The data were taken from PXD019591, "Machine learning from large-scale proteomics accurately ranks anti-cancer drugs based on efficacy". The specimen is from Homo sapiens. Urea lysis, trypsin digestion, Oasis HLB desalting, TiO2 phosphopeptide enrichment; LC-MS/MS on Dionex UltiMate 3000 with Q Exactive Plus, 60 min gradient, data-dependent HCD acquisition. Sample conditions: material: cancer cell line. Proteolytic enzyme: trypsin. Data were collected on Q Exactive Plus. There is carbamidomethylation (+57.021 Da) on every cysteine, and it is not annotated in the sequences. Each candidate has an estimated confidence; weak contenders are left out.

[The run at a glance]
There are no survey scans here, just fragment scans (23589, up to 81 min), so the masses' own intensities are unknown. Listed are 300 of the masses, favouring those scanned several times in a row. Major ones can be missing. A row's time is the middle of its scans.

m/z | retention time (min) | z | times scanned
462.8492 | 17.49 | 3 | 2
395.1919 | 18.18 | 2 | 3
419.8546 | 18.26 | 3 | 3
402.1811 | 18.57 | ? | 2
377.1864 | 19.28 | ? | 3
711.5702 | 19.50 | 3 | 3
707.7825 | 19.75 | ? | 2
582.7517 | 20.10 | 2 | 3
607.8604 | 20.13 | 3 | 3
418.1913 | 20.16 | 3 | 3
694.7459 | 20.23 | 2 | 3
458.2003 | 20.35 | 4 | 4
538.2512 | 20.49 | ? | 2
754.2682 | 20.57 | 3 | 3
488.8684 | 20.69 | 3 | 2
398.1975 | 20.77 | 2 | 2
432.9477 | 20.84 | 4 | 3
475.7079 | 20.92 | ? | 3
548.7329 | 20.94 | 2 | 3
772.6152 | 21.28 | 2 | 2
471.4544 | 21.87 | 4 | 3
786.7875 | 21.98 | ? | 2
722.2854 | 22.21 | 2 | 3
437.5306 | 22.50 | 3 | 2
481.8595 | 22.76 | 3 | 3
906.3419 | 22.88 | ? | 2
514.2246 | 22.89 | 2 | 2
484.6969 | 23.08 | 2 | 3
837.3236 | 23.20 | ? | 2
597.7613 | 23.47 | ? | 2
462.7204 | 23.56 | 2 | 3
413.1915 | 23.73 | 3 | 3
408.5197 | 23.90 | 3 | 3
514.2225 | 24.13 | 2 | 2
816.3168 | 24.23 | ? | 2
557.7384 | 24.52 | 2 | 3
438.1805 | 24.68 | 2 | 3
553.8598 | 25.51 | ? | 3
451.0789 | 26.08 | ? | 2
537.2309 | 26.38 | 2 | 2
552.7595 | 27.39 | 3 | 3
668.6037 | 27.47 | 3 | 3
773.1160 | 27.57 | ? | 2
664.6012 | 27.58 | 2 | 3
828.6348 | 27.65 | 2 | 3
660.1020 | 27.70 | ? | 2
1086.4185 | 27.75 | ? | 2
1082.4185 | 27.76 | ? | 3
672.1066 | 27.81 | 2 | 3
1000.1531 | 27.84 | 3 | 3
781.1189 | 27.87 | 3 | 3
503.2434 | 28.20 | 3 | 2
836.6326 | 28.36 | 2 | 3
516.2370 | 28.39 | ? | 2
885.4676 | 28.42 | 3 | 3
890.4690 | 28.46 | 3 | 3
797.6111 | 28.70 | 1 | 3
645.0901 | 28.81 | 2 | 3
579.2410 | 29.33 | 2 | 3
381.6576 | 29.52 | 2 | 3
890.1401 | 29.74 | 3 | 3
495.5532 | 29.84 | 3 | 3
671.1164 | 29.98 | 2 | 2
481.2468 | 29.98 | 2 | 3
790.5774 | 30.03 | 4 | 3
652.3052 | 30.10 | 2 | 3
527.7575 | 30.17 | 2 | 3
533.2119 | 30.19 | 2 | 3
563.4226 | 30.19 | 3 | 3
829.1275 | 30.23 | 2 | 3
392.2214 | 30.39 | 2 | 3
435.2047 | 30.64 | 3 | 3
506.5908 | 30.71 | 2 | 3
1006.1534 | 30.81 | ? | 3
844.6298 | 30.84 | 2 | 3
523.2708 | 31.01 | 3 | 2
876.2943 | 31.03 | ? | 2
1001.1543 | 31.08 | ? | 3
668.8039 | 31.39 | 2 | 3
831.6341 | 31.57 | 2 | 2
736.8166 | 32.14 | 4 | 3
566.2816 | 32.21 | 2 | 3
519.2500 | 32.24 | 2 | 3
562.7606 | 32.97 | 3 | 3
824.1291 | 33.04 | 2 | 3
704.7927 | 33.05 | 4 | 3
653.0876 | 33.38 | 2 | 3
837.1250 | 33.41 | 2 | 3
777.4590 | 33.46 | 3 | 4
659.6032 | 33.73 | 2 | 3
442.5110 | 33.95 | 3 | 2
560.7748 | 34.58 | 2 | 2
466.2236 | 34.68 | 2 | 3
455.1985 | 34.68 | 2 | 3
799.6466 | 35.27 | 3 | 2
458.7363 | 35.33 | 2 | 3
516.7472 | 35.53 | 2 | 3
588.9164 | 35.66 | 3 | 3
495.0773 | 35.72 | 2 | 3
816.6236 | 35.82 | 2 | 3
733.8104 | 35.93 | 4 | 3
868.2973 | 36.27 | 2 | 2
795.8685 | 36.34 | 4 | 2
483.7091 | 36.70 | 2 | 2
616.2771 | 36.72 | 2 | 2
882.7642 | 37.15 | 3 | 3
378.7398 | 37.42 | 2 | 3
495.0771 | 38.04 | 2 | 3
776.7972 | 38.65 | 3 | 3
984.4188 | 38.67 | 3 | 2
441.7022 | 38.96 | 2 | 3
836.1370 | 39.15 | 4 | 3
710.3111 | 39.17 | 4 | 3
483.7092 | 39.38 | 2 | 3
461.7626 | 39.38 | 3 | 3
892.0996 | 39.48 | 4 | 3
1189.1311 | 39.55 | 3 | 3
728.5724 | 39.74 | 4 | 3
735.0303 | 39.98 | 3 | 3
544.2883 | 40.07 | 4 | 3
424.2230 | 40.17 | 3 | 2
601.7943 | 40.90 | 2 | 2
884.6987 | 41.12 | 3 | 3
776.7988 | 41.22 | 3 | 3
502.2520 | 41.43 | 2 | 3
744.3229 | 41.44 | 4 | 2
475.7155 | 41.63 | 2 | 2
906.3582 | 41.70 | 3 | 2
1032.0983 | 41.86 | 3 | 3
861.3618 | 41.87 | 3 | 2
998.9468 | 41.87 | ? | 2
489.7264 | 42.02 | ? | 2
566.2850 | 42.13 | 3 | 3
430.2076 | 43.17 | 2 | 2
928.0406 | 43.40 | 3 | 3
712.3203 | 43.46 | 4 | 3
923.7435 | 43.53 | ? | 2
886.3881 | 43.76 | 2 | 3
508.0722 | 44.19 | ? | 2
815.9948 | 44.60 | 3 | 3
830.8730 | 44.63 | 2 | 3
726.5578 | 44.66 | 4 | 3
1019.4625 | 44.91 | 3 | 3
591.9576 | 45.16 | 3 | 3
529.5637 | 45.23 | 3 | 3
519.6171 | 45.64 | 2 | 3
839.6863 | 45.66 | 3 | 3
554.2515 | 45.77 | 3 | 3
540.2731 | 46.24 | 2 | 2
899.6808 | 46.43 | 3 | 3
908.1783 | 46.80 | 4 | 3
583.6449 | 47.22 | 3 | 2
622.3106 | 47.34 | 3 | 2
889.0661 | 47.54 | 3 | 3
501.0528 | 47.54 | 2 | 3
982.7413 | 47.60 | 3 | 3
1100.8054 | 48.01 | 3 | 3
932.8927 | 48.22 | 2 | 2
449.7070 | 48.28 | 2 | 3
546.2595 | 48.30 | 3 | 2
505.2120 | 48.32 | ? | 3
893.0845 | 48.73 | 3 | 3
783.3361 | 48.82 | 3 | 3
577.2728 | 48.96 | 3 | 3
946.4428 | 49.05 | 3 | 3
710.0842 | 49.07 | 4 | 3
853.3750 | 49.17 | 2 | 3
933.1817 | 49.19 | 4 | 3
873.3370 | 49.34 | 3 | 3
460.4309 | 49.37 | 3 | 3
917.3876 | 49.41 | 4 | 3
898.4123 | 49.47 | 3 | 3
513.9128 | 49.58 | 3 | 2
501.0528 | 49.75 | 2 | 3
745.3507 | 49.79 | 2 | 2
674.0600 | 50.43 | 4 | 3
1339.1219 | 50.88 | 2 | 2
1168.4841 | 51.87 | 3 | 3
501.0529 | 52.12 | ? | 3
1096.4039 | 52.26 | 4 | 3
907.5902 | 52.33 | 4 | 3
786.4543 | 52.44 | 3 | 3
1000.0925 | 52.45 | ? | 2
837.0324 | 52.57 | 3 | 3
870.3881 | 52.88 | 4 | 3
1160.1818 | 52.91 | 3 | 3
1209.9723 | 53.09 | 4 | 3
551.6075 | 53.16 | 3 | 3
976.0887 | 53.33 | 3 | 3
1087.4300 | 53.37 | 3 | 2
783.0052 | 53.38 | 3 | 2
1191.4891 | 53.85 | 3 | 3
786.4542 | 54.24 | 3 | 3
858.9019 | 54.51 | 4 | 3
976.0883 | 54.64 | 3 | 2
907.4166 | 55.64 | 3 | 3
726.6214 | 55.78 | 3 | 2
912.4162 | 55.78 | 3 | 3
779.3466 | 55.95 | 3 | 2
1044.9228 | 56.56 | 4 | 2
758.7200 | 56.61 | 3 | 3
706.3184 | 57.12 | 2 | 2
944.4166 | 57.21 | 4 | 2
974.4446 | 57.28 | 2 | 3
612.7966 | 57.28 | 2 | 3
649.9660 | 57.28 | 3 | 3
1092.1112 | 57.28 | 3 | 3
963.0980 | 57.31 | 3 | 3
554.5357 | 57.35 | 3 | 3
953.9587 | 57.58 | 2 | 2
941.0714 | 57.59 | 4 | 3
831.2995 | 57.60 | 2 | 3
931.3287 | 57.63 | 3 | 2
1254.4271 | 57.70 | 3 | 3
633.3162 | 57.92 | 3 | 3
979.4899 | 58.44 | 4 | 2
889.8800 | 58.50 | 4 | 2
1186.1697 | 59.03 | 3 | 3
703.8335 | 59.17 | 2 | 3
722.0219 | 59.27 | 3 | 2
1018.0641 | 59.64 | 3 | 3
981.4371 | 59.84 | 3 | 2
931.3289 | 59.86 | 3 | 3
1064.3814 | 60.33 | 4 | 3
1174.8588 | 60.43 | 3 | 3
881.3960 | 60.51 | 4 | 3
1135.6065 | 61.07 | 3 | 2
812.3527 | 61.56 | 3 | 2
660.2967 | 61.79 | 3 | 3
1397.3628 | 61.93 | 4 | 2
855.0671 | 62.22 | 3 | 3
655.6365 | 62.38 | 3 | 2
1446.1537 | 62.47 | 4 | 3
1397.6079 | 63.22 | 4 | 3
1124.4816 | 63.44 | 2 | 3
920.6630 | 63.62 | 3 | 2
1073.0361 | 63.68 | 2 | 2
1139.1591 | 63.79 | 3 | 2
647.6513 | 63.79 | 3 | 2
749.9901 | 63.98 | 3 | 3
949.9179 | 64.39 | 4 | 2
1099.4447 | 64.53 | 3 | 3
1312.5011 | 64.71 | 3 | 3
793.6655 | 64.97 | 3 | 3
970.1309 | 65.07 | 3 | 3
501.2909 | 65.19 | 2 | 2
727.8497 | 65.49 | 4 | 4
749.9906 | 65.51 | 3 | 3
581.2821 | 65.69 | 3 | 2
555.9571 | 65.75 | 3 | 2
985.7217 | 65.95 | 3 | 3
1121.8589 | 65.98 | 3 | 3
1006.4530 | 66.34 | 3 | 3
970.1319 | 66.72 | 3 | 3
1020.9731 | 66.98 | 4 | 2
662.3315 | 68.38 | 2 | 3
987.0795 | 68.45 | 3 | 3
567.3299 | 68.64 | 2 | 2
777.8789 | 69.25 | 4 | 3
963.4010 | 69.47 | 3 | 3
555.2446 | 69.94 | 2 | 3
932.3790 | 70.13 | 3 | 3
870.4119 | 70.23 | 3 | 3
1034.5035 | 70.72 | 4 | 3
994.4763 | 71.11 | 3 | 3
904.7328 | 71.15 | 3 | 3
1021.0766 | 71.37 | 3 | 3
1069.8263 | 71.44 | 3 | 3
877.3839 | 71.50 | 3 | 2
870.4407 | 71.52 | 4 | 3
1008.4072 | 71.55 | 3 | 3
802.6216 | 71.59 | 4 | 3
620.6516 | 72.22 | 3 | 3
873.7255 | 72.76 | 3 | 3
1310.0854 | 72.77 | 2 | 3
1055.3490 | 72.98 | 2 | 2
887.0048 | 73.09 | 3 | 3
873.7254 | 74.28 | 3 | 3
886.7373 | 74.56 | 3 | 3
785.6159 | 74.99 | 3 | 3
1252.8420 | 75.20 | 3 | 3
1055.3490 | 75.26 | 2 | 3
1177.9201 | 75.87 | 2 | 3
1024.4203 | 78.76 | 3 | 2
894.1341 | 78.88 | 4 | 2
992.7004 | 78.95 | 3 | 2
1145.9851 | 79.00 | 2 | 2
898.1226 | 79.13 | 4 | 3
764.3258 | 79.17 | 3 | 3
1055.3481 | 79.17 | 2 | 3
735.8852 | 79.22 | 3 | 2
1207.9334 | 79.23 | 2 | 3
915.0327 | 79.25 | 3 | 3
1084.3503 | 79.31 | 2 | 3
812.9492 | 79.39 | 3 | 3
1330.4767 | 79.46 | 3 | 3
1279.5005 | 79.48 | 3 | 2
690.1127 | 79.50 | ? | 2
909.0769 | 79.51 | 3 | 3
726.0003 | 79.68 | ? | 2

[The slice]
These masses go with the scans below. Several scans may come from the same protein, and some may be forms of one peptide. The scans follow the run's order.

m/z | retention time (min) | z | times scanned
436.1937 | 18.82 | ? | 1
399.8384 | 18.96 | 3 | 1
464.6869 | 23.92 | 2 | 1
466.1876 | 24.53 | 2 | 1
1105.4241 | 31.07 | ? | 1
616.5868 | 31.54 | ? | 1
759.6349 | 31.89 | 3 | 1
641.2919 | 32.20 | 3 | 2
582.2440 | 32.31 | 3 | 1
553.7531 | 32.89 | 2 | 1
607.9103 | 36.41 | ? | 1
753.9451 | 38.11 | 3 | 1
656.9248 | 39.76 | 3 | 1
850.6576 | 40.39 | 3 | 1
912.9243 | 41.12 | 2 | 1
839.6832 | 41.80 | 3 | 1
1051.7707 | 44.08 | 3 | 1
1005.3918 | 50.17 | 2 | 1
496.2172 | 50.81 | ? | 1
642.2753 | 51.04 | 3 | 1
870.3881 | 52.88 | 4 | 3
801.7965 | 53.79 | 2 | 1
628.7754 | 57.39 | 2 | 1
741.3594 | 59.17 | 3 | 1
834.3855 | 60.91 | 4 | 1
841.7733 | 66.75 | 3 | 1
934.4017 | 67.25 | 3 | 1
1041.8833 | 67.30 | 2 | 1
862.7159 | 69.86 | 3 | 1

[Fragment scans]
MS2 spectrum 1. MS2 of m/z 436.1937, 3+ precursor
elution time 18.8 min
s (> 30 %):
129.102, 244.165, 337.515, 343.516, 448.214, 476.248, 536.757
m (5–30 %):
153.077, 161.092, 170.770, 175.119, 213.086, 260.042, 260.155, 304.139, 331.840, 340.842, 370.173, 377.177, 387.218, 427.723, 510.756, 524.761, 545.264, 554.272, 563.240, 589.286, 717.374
Likeliest peptide: TSS[+79.9663]PHKEESPK, probable
Peak assignments:
244.17: y2
589.29: y5
717.37: y6
427.72: y7++
476.25: y8++
129.10: y1-H2O
510.76: y9-H3PO4++
554.27: y10-H3PO4++
161.09: a2

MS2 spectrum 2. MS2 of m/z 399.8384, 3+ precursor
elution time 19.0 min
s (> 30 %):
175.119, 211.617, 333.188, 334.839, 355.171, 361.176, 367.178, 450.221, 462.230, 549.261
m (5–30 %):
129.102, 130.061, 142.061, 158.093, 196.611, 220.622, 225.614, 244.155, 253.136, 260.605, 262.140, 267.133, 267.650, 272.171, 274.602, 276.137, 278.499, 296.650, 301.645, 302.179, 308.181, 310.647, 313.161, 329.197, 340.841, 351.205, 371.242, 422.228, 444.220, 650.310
Likeliest peptide: SRS[+79.9663]HTSEGTR, favoured or S[+79.9663]RSHTSEGTR, outside chance
The site of the modification is ambiguous.
Peak assignments for the leading candidate:
175.12: y1
333.19: y3
462.23: y4
549.26: y5
650.31: y6
274.60: b4++
158.09: y1-NH3
444.22: y4-H2O
313.16: b3-H3PO4
450.22: b4-H3PO4
225.61: b4-H3PO4++
276.14: b5-H3PO4++
367.18: parent-H3PO4+++

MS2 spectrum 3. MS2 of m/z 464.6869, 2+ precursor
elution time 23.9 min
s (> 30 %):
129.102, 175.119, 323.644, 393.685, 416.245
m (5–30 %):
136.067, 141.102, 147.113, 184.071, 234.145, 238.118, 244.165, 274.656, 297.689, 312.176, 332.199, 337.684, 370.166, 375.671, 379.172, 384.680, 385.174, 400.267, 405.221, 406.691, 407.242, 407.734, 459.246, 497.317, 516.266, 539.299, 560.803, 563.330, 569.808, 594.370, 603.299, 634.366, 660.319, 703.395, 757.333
Likeliest peptide: TS[+79.9663]GSGFHR, uncertain or T[+79.9663]SGSGFHR, uncertain
The site of the modification is ambiguous.
Peak assignments for the leading candidate:
175.12: y1
312.18: y2
459.25: y3
516.27: y4
603.30: y5
660.32: y6

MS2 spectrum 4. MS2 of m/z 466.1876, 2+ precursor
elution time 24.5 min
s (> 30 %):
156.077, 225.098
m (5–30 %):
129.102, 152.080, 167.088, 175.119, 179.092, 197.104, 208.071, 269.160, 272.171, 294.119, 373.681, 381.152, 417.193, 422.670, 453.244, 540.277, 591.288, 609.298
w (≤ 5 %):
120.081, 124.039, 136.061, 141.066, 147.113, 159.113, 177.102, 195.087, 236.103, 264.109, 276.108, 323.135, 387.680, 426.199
Likeliest peptide: SHS[+79.9663]SPSLH, probable
Peak assignments:
156.08: y1
269.16: y2
453.24: y4
540.28: y5
422.67: y7++
225.10: b2
609.30: y6-H3PO4
373.68: y7-H3PO4++
294.12: b3-H3PO4
381.15: b4-H3PO4
197.10: a2
417.19: parent-H3PO4++

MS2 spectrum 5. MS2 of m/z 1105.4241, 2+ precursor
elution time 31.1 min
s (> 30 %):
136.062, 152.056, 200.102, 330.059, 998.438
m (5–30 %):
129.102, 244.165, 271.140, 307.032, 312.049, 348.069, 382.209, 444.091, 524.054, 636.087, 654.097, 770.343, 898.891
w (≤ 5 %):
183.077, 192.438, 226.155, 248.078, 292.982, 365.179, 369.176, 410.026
Likeliest peptide: AQAVS[+79.9663]EEEEEEEGKSSS[+79.9663]PK, outside chance or AQAVS[+79.9663]EEEEEEEGKS[+79.9663]SSPK, outside chance or AQAVSEEEEEEEGKS[+79.9663]SS[+79.9663]PK, outside chance or AQAVS[+79.9663]EEEEEEEGKSS[+79.9663]SPK, outside chance
The site of the modification is ambiguous.
Peak assignments for the leading candidate:
244.17: y2
770.34: y7
200.10: b2
271.14: b3
129.10: y1-H2O
226.16: y2-H2O
183.08: b2-NH3

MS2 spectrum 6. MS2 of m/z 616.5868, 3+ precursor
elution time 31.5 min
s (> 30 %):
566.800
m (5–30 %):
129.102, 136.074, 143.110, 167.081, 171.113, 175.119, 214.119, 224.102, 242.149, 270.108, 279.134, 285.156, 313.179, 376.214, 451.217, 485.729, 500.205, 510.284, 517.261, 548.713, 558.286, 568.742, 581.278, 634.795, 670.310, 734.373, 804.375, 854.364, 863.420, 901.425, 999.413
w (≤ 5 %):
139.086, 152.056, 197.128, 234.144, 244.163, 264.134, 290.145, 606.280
Likeliest peptide: VAAAAGSGPS[+79.9663]PPGS[+79.9663]PGHDR, favoured or VAAAAGS[+79.9663]GPSPPGS[+79.9663]PGHDR, outside chance
The site of the modification is ambiguous.
Peak assignments for the leading candidate:
175.12: y1
290.15: y2
581.28: y5
500.21: y9++
171.11: b2
242.15: b3
804.38: y8-H3PO4
901.43: y9-H3PO4
451.22: y9-H3PO4++
214.12: AAA internal
285.16: AAAA internal

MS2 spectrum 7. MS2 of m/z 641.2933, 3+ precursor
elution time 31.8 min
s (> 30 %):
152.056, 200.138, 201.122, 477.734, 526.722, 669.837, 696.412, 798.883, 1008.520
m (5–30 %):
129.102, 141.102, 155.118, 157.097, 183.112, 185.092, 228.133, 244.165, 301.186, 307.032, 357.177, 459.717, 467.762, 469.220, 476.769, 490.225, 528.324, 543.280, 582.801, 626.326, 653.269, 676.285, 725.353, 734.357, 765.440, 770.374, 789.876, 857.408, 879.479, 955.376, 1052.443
Likeliest peptide: NLEESSGVENS[+79.9663]PAGARPK, probable
Peak assignments:
244.17: y2
528.32: y5
696.41: y7
228.13: b2
357.18: b3
129.10: y1-H2O
765.44: y8-H3PO4
879.48: y9-H3PO4
1008.52: y10-H3PO4
626.33: y13-H3PO4++
669.84: y14-H3PO4++
734.36: y15-H3PO4++
798.88: y16-H3PO4++
200.14: a2
157.10: GV internal

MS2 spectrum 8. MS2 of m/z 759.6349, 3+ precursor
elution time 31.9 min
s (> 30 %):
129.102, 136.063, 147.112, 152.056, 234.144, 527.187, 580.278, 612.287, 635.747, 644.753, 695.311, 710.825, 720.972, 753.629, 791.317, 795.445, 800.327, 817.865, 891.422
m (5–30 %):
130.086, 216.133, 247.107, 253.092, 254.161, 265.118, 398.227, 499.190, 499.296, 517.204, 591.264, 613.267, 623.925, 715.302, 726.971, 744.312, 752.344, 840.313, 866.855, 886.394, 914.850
Likeliest peptide: EYDHMNGSRES[+79.9663]PVDCSVSK, probable or EYDHMNGS[+79.9663]RESPVDCSVSK, outside chance
The site of the modification is ambiguous.
Peak assignments for the leading candidate:
147.11: y1
234.14: y2
580.28: y5
891.42: y8
744.31: y13++
866.86: y15++
623.93: y16+++
129.10: y1-H2O
130.09: y1-NH3
216.13: y2-H2O
752.34: y14-H3PO4++
817.87: y15-H3PO4++
886.39: y16-H3PO4++
527.19: b4-H2O
644.75: b11-H3PO4++
800.33: b14-H3PO4++
840.31: b14-H2O++
265.12: a2
726.97: parent-H3PO4+++
753.63: parent-H2O+++
253.09: DH internal

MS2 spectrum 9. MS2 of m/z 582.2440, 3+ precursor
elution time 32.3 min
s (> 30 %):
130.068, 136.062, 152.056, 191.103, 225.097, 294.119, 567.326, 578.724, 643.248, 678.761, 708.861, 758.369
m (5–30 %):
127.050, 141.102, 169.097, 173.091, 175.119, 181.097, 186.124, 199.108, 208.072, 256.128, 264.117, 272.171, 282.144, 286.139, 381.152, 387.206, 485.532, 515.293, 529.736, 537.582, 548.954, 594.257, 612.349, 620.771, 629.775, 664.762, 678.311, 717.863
Likeliest peptide: SHSS[+79.9663]PSLHQDEAPTTA, uncertain or SHS[+79.9663]SPSLHQDEAPTTA, uncertain or SHSSPS[+79.9663]LHQDEAPTTA, outside chance
The site of the modification is ambiguous.
Peak assignments for the leading candidate:
191.10: y2
225.10: b2
578.72: b10++
643.25: b11++
678.76: b12++
173.09: y2-H2O
294.12: b3-H2O
381.15: b4-H3PO4
678.31: b7-H3PO4
529.74: b10-H3PO4++
594.26: b11-H3PO4++
629.78: b12-H3PO4++
141.10: AP-CO internal
169.10: AP internal
181.10: PT-H2O internal
199.11: PT internal

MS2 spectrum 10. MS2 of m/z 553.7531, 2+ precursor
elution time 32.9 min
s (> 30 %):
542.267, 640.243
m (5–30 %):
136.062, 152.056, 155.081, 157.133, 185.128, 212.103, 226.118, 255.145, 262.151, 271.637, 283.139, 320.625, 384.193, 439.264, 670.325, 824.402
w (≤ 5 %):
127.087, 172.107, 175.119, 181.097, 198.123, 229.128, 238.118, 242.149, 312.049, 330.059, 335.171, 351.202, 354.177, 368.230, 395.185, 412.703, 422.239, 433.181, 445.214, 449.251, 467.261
Likeliest peptide: ALGPGAPGGS[+79.9663]SR, probable or ALGPGAPGGSS[+79.9663]R, outside chance
The site of the modification is ambiguous.
Peak assignments for the leading candidate:
175.12: y1
262.15: y2
640.24: y6
320.63: y6++
433.18: y9++
185.13: b2
242.15: b3
467.26: b6
445.21: y5-H3PO4
542.27: y6-H3PO4
271.64: y6-H3PO4++
670.33: y8-H3PO4
384.19: y9-H3PO4++
824.40: y10-H3PO4
412.70: y10-H3PO4++
449.25: b6-H2O
157.13: a2
439.26: a6
127.09: GP-CO internal
155.08: GP internal
212.10: GPG internal
226.12: PGA internal
283.14: GPGA internal

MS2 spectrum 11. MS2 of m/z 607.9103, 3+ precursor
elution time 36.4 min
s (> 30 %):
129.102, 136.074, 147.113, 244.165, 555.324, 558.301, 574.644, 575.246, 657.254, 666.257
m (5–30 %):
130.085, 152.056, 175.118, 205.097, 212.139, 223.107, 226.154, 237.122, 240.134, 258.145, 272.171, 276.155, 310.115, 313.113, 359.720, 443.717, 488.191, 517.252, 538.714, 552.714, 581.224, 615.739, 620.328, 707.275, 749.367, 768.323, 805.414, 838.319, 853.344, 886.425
Likeliest peptide: S[+79.9663]YSCQVMHEGSTVEK, favoured or SYS[+79.9663]CQVMHEGSTVEK, outside chance
The site of the modification is ambiguous.
Peak assignments for the leading candidate:
147.11: y1
276.16: y2
620.33: y6
749.37: y7
886.43: y8
443.72: y8++
129.10: y1-H2O
130.09: y1-NH3
258.15: y2-H2O
707.28: b6-H3PO4
488.19: b8-H3PO4++
552.71: b9-H3PO4++
581.22: b10-H3PO4++
575.25: parent-H3PO4+++
136.07: immonium Y

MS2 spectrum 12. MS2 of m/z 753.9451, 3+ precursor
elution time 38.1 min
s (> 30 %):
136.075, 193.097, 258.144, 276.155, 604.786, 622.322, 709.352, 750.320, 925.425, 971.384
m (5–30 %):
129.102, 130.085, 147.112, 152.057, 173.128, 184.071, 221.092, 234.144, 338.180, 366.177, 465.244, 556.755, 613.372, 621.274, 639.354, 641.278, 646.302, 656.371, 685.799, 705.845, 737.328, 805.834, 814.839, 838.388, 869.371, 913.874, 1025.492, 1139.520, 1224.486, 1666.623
Likeliest peptide: GYDS[+79.9663]EEEEESRPMSYDEK, secure
Peak assignments:
147.11: y1
276.16: y2
641.28: y5
869.37: y7
556.76: y9++
621.27: y10++
685.80: y11++
750.32: y12++
814.84: y13++
221.09: b2
129.10: y1-H2O
130.09: y1-NH3
258.14: y2-H2O
805.83: y13-H2O++
913.87: y15-H3PO4++
971.38: y16-H3PO4++
193.10: a2
136.08: immonium Y

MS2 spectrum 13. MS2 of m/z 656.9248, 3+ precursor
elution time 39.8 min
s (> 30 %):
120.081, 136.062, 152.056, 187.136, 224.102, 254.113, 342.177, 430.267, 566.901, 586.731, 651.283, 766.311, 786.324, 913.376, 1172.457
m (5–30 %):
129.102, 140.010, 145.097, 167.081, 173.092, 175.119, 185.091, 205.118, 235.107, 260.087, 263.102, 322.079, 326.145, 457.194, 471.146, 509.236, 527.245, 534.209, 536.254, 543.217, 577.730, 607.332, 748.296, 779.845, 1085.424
Likeliest peptide: ATS[+79.9663]PSSSVSGDFDDGHHSV, favoured or ATSPS[+79.9663]SSVSGDFDDGHHSV, outside chance or ATSPSS[+79.9663]SVSGDFDDGHHSV, outside chance
The site of the modification is ambiguous.
Peak assignments for the leading candidate:
205.12: y2
342.18: y3
536.25: y5
651.28: y6
326.15: y6++
766.31: y7
913.38: y8
457.19: y8++
1085.42: y10
543.22: y10++
1172.46: y11
586.73: y11++
173.09: b2
748.30: y7-H2O
534.21: y10-H2O++
577.73: y11-H2O++
322.08: b3-H2O
145.10: a2
167.08: PS-H2O internal
185.09: PS internal
235.11: DF-CO internal
260.09: SGD internal
263.10: DF internal
120.08: immonium F

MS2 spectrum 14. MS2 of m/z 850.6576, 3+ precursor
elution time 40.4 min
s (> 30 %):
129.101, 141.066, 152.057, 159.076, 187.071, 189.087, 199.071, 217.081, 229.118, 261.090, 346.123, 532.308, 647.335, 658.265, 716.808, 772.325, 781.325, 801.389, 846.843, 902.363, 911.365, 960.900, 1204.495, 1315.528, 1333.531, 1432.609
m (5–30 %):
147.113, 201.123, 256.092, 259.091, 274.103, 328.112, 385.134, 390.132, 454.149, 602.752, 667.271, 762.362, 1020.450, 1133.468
Likeliest peptide: GESEEVEMEVES[+79.9663]DEEDDKQEK, secure
Peak assignments:
147.11: y1
532.31: y4
647.34: y5
762.36: y6
1020.45: y8
187.07: b2
274.10: b3
129.10: y1-H2O
1204.50: y10-H3PO4
602.75: y10-H3PO4++
1333.53: y11-H3PO4
667.27: y11-H3PO4++
1432.61: y12-H3PO4
716.81: y12-H3PO4++
781.33: y13-H3PO4++
846.84: y14-H3PO4++
911.37: y15-H3PO4++
960.90: y16-H3PO4++
1133.47: y19-H3PO4++
256.09: b3-H2O
385.13: b4-H2O
159.08: a2
189.09: ES-CO internal
199.07: ES-H2O internal
201.12: EV-CO internal
217.08: ES internal
229.12: EV internal
259.09: EE internal
261.09: EM internal
328.11: ESE-H2O internal
346.12: ESE internal
390.13: EME internal

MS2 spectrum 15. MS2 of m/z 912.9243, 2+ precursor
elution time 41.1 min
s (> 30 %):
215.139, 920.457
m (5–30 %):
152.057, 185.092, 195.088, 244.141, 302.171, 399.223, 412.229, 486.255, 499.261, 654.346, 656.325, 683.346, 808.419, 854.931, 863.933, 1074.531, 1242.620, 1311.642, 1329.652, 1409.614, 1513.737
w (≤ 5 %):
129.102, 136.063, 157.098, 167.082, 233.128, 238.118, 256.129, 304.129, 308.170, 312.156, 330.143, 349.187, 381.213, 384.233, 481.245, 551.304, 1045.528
Likeliest peptide: ITSNS[+79.9663]DVFSKYQLDK, outside chance or ITSNSDVFS[+79.9663]KYQLDK, outside chance
The site of the modification is ambiguous.
Peak assignments for the leading candidate:
1242.62: y10
1409.61: y11
215.14: b2
302.17: b3
129.10: y1-H2O
486.26: y4-NH3
1311.64: y11-H3PO4
656.33: y11-H3PO4++
863.93: parent-H3PO4++

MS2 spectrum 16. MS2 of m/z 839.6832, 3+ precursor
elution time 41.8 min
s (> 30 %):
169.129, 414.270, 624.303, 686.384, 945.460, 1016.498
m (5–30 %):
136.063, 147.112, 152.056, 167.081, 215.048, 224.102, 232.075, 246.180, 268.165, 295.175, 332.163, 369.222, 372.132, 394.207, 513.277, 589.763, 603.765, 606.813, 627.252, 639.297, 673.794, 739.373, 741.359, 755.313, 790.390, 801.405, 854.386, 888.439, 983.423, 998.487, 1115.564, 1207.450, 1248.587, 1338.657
Likeliest peptide: ACAS[+79.9663]PSAQVEGS[+79.9663]PVAGSDGSQPAVK, probable or ACASPS[+79.9663]AQVEGS[+79.9663]PVAGSDGSQPAVK, outside chance
The site of the modification is ambiguous.
Peak assignments for the leading candidate:
147.11: y1
246.18: y2
414.27: y4
686.38: y7
801.41: y8
888.44: y9
945.46: y10
1016.50: y11
1115.56: y12
606.81: y13++
232.08: b2
998.49: y11-H2O
1338.66: y15-H3PO4
372.13: b4-H3PO4
627.25: b7-H3PO4
755.31: b8-H3PO4
854.39: b9-H3PO4
983.42: b10-H3PO4
1207.45: b12-H3PO4
268.17: PVA internal

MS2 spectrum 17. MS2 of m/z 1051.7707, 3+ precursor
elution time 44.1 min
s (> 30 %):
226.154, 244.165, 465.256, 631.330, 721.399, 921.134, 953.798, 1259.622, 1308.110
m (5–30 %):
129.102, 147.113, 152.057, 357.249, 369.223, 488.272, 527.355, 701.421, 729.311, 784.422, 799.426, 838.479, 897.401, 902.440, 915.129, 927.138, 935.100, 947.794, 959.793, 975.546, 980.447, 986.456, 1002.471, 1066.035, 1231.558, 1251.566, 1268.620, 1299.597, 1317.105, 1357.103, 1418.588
Likeliest peptide: GPGPRPS[+79.9663]PAS[+79.9663]S[+79.9663]QEGS[+79.9663]PQLQHHSSGILPK, probable
Peak assignments:
147.11: y1
244.17: y2
357.25: y3
527.36: y5
701.42: y7
838.48: y8
975.55: y9
488.27: y9++
721.40: y13++
465.26: b5
729.31: b7
897.40: b9
129.10: y1-H2O
226.15: y2-H2O
784.42: y15-H3PO4++
631.33: b7-H3PO4
799.43: b9-H3PO4

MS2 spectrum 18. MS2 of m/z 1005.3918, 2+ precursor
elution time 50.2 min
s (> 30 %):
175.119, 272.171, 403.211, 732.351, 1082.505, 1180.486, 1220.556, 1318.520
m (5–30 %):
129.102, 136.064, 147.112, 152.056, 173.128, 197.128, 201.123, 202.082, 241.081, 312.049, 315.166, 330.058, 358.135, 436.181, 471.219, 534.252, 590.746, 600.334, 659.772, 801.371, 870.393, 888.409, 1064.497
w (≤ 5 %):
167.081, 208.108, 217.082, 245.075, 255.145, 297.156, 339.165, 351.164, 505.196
Likeliest peptide: SLNS[+79.9663]SSSSPPSS[+79.9663]PTMMPR, outside chance or SLNSS[+79.9663]SSSPPSS[+79.9663]PTMMPR, outside chance or SLNSSS[+79.9663]SSPPSS[+79.9663]PTMMPR, outside chance or SLNSSSSS[+79.9663]PPSS[+79.9663]PTMMPR, outside chance
The site of the modification is ambiguous.
Peak assignments for the leading candidate:
175.12: y1
272.17: y2
403.21: y3
534.25: y4
732.35: y6
1180.49: y10
590.75: y10++
201.12: b2
315.17: b3
255.15: y2-NH3
801.37: y7-H3PO4
888.41: y8-H3PO4
1082.51: y10-H3PO4
297.16: b3-H2O
471.22: b5-H3PO4
173.13: a2

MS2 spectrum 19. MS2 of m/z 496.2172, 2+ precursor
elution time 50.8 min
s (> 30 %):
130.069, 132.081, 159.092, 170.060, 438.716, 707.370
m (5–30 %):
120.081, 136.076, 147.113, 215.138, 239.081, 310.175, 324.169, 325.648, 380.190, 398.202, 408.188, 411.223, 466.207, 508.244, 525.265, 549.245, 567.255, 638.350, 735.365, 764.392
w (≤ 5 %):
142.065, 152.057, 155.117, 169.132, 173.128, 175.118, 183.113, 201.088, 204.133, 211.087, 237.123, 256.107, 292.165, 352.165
Likeliest peptide: WS[+79.9663]LNTYK, secure
Peak assignments:
147.11: y1
310.18: y2
411.22: y3
525.27: y4
638.35: y5
292.17: y2-H2O
508.24: y4-NH3
707.37: y6-H3PO4
256.11: b2-H3PO4
136.08: immonium Y
159.09: immonium W

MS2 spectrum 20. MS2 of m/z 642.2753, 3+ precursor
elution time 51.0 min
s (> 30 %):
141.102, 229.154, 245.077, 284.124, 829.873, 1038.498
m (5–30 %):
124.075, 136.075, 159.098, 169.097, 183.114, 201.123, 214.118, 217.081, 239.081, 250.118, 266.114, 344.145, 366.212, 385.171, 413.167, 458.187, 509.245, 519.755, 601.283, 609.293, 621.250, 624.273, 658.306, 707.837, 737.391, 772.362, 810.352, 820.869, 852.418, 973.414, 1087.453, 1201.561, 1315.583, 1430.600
Likeliest peptide: none found

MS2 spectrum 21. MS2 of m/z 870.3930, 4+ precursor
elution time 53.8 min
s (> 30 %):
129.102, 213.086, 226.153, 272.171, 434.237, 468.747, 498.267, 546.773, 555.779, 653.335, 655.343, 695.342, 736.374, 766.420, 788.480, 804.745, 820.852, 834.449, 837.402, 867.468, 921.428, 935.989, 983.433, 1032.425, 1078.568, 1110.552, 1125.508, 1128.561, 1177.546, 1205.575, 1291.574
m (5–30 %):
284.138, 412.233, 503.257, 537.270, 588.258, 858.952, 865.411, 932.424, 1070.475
Likeliest peptide: RPPSQSLTSSSLSSPDIFDSPS[+79.9663]PEEDKEEHI, favoured or RPPSQSLTSSSLSSPDIFDS[+79.9663]PSPEEDKEEHI, outside chance
The site of the modification is ambiguous.
Peak assignments for the leading candidate:
655.34: y5
1125.51: y9
1032.43: y17++
653.34: b6
766.42: b7
867.47: b8
434.24: b8++
1128.56: b11
1177.55: b22++
1291.57: y11-H3PO4
820.85: y14-H3PO4++
983.43: y17-H3PO4++
1070.48: y19-H3PO4++
468.75: b9-H2O++
1110.55: b11-H2O
555.78: b11-H2O++
213.09: PD internal

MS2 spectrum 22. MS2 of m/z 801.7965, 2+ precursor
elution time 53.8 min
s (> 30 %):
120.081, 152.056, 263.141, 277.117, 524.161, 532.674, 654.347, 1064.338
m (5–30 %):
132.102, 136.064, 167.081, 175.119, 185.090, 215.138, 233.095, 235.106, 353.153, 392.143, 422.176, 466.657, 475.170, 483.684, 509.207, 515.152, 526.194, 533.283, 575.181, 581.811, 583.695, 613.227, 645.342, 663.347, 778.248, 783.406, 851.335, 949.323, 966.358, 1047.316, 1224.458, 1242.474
Likeliest peptide: SQHS[+79.9663]SGNGNDFEMI, favoured or SQHSS[+79.9663]GNGNDFEMI, outside chance
The site of the modification is ambiguous.
Peak assignments for the leading candidate:
132.10: y1
263.14: y2
353.15: b3
778.25: b7
949.32: b9
1064.34: b10
532.67: b10++
422.18: b4-H3PO4
509.21: b5-H3PO4
851.34: b9-H3PO4
966.36: b10-H3PO4
1047.32: b10-NH3
483.68: b10-H3PO4++
524.16: b10-NH3++
1242.47: b12-H3PO4
277.12: FE internal
392.14: DFE internal
120.08: immonium F

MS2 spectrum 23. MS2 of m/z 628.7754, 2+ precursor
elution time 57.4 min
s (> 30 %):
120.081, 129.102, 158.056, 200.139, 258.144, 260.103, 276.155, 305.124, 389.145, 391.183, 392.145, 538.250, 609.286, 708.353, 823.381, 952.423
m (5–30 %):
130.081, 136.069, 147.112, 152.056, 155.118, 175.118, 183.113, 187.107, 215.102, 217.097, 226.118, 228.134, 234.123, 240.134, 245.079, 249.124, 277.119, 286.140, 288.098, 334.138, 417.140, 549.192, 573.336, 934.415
Likeliest peptide: [+43.0058]-NFEDVAFDEK, favoured
Peak assignments:
147.11: y1
276.16: y2
391.18: y3
538.25: y4
609.29: y5
708.35: y6
823.38: y7
952.42: y8
158.06: b1
305.12: b2
549.19: b4
129.10: y1-H2O
258.14: y2-H2O
934.42: y8-H2O
288.10: b2-NH3
417.14: b3-NH3
187.11: DV-CO internal
215.10: DV internal
249.12: FE-CO internal
277.12: FE internal
286.14: DVA internal
334.14: AFD internal
392.15: FED internal
120.08: immonium F

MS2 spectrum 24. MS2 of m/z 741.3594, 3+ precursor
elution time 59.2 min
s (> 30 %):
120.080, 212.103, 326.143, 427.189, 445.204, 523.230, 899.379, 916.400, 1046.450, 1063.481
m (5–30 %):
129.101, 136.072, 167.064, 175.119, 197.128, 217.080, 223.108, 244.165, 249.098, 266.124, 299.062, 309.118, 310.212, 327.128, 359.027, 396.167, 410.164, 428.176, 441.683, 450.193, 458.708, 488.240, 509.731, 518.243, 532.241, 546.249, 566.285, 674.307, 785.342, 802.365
Likeliest peptide: QHFFNQNFLLTAQSTPNNT, probable
Peak assignments:
445.20: y4
546.25: y5
266.12: b2
674.31: b5
802.37: b6
916.40: b7
458.71: b7++
1063.48: b8
532.24: b8++
217.08: y2-NH3
427.19: y4-H2O
428.18: y4-NH3
249.10: b2-NH3
396.17: b3-NH3
785.34: b6-NH3
899.38: b7-NH3
450.19: b7-NH3++
1046.45: b8-NH3
523.23: b8-H2O++
212.10: PN internal
326.14: PNN internal
120.08: immonium F

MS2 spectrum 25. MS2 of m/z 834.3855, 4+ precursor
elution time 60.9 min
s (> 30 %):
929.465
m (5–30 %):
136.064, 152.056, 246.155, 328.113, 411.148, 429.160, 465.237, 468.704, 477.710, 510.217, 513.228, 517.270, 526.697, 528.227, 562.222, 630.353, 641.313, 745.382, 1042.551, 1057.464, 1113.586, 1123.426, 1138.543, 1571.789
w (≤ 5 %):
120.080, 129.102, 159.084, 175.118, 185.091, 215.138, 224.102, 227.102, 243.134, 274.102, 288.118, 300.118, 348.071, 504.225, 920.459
Likeliest peptide: SPGKAEAES[+79.9663]DALPDDTVIESEALPSDIAAEAR, favoured or S[+79.9663]PGKAEAESDALPDDTVIESEALPSDIAAEAR, outside chance
The site of the modification is ambiguous.
Peak assignments for the leading candidate:
175.12: y1
246.16: y2
517.27: y5
630.35: y6
745.38: y7
929.47: y9
465.24: y9++
1042.55: y10
1113.59: y11
1571.79: y15
185.09: b2
526.70: b10++
1123.43: b11
562.22: b11++
224.10: b3-H2O
477.71: b10-H3PO4++
513.23: b11-H3PO4++
1138.54: b12-H3PO4
215.14: IE-CO internal
243.13: IE internal
288.12: SEA internal
300.12: PSD internal
328.11: PDD internal
429.16: PDDT internal
528.23: PDDTV internal
641.31: PDDTVI internal

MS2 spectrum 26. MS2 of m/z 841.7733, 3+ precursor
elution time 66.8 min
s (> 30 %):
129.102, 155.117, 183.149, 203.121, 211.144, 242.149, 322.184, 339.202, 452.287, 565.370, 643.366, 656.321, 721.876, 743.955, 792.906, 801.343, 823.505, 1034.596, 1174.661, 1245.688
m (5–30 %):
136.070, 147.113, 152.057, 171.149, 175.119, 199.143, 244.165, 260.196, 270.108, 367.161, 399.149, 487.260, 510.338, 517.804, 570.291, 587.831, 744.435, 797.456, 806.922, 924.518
Likeliest peptide: VMPLQLIQEQAAS[+79.9663]PNAEIHILK, probable
Peak assignments:
147.11: y1
260.20: y2
510.34: y4
823.51: y7
1034.60: y9
517.80: y9++
129.10: y1-H2O
1174.66: y11-H3PO4
587.83: y11-H3PO4++
1245.69: y12-H3PO4
203.12: a2
339.20: PLQ internal
452.29: PLQL internal
565.37: PLQLI internal

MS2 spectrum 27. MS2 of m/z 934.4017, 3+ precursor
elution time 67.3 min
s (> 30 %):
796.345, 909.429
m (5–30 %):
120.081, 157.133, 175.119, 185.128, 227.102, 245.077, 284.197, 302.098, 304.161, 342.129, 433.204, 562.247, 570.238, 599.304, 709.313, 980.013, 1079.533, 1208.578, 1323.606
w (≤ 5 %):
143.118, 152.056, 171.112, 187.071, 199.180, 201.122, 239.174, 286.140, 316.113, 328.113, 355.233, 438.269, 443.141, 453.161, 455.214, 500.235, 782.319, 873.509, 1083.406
Likeliest peptide: ALVADEPEDLDT[+79.9663]EDEGLISFEEER, secure
Peak assignments:
175.12: y1
304.16: y2
433.20: y3
562.25: y4
709.31: y5
796.35: y6
909.43: y7
455.21: y7++
1079.53: y9
1208.58: y10
1323.61: y11
185.13: b2
284.20: b3
355.23: b4
599.30: b6
157.13: a2
143.12: VA-CO internal
171.11: VA internal
187.07: AD internal
201.12: IS internal
227.10: EP internal
245.08: DE internal
286.14: VAD internal
302.10: DEG internal
316.11: ADE internal
342.13: DEP internal
570.24: PEDLD internal
120.08: immonium F

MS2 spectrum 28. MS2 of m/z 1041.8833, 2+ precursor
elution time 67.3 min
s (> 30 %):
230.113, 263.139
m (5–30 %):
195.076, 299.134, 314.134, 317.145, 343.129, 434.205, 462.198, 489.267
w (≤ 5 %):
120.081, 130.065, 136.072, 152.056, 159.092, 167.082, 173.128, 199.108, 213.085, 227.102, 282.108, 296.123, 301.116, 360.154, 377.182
Likeliest peptide: TQSYPTDWS[+79.9663]DDESNNPF, outside chance or TQSYPTDWSDDES[+79.9663]NNPF, outside chance or TQSYPT[+79.9663]DWSDDESNNPF, outside chance
The site of the modification is ambiguous.
Peak assignments for the leading candidate:
263.14: y2
377.18: y3
230.11: b2
317.15: b3
360.15: y3-NH3
213.09: b2-NH3
299.13: b3-H2O
462.20: b4-H2O
199.11: PT internal
296.12: PTD-H2O internal
314.13: PTD internal
120.08: immonium F
159.09: immonium W

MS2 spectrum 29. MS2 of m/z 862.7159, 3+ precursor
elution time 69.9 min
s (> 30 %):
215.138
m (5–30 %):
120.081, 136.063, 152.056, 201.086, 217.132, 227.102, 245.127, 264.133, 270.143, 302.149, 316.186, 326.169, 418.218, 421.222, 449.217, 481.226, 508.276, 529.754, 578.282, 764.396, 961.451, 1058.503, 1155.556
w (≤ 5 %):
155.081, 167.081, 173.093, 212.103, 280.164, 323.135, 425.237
Likeliest peptide: FT[+79.9663]GMHKGCAFLTYCERESALK, outside chance
Peak assignments:
1155.56: y9
578.28: y9++
120.08: immonium F

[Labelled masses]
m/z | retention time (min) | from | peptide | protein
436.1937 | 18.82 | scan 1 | TSS[+79.9663]PHKEESPK | PAPOLA
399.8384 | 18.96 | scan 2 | SRS[+79.9663]HTSEGTR (site uncertain) | NDRG1
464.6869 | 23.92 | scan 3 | TS[+79.9663]GSGFHR (site uncertain) | WTAP
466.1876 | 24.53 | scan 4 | SHS[+79.9663]SPSLH | PSD4 (or a close relative)
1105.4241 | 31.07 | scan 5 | AQAVS[+79.9663]EEEEEEEGKSSS[+79.9663]PK (only a guess) | DDX24, if the peptide is right
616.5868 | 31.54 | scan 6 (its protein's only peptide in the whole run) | VAAAAGSGPS[+79.9663]PPGS[+79.9663]PGHDR (site uncertain) | PI4K2A (rests on one peptide)
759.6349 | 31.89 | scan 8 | EYDHMNGSRES[+79.9663]PVDCSVSK (site uncertain) | FLI1
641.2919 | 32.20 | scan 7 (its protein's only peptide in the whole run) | NLEESSGVENS[+79.9663]PAGARPK | SCFD1 (rests on one peptide)
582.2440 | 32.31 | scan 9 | SHSS[+79.9663]PSLHQDEAPTTA (site uncertain) | PSD4
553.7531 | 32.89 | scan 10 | ALGPGAPGGS[+79.9663]SR (site uncertain) | IGLL1
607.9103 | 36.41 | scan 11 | S[+79.9663]YSCQVMHEGSTVEK (site uncertain) | IGLL1
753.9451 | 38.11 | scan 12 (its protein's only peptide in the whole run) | GYDS[+79.9663]EEEEESRPMSYDEK | BRD2 (rests on one peptide)
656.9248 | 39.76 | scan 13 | ATS[+79.9663]PSSSVSGDFDDGHHSV (site uncertain) | PBRM1
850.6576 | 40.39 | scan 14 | GESEEVEMEVES[+79.9663]DEEDDKQEK | SF3A1
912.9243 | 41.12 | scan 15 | ITSNS[+79.9663]DVFSKYQLDK (only a guess) | P4HB, if the peptide is right
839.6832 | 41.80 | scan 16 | ACAS[+79.9663]PSAQVEGS[+79.9663]PVAGSDGSQPAVK (site uncertain) | LRWD1
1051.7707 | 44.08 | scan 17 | GPGPRPS[+79.9663]PAS[+79.9663]S[+79.9663]QEGS[+79.9663]PQLQHHSSGILPK | PSD4
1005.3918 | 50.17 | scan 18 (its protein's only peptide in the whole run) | SLNS[+79.9663]SSSSPPSS[+79.9663]PTMMPR (site uncertain) | MAP3K21 (rests on one peptide)
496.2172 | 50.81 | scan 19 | WS[+79.9663]LNTYK | ARFIP1
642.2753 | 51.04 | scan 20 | unassigned | -
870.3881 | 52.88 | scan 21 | RPPSQSLTSSSLSSPDIFDSPS[+79.9663]PEEDKEEHI (site uncertain) | SH3KBP1
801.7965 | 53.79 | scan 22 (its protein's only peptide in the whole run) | SQHS[+79.9663]SGNGNDFEMI (site uncertain) | SEC62 (rests on one peptide)
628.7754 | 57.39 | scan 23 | [+43.0058]-NFEDVAFDEK (uncertain) | P4HB, if the peptide is right
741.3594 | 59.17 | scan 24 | QHFFNQNFLLTAQSTPNNT | NXT2 (or a close relative)
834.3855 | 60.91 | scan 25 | SPGKAEAES[+79.9663]DALPDDTVIESEALPSDIAAEAR (site uncertain) | DDX24
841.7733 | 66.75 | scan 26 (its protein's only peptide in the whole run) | VMPLQLIQEQAAS[+79.9663]PNAEIHILK | KIF22 (rests on one peptide)
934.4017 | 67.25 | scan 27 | ALVADEPEDLDT[+79.9663]EDEGLISFEEER | ABCA2
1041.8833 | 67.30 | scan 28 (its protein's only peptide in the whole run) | TQSYPTDWS[+79.9663]DDESNNPF (only a guess) | PACSIN2, if the peptide is right (rests on one peptide)
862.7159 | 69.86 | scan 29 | FT[+79.9663]GMHKGCAFLTYCERESALK (only a guess) | -

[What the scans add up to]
- Scans 4, 9 and 17: 3 peptides of PH and SEC7 domain-containing protein 4 (PSD4, Q8NDX1). These scans cover residues 455-482 and 1017-1032 of its 1056 residues. 1 of the peptides could also come from a close relative.
- Scans 10 and 11: 2 peptides of Immunoglobulin lambda-like polypeptide 1 (IGLL1, P15814). These scans cover residues 49-60 and 191-205 of its 213 residues.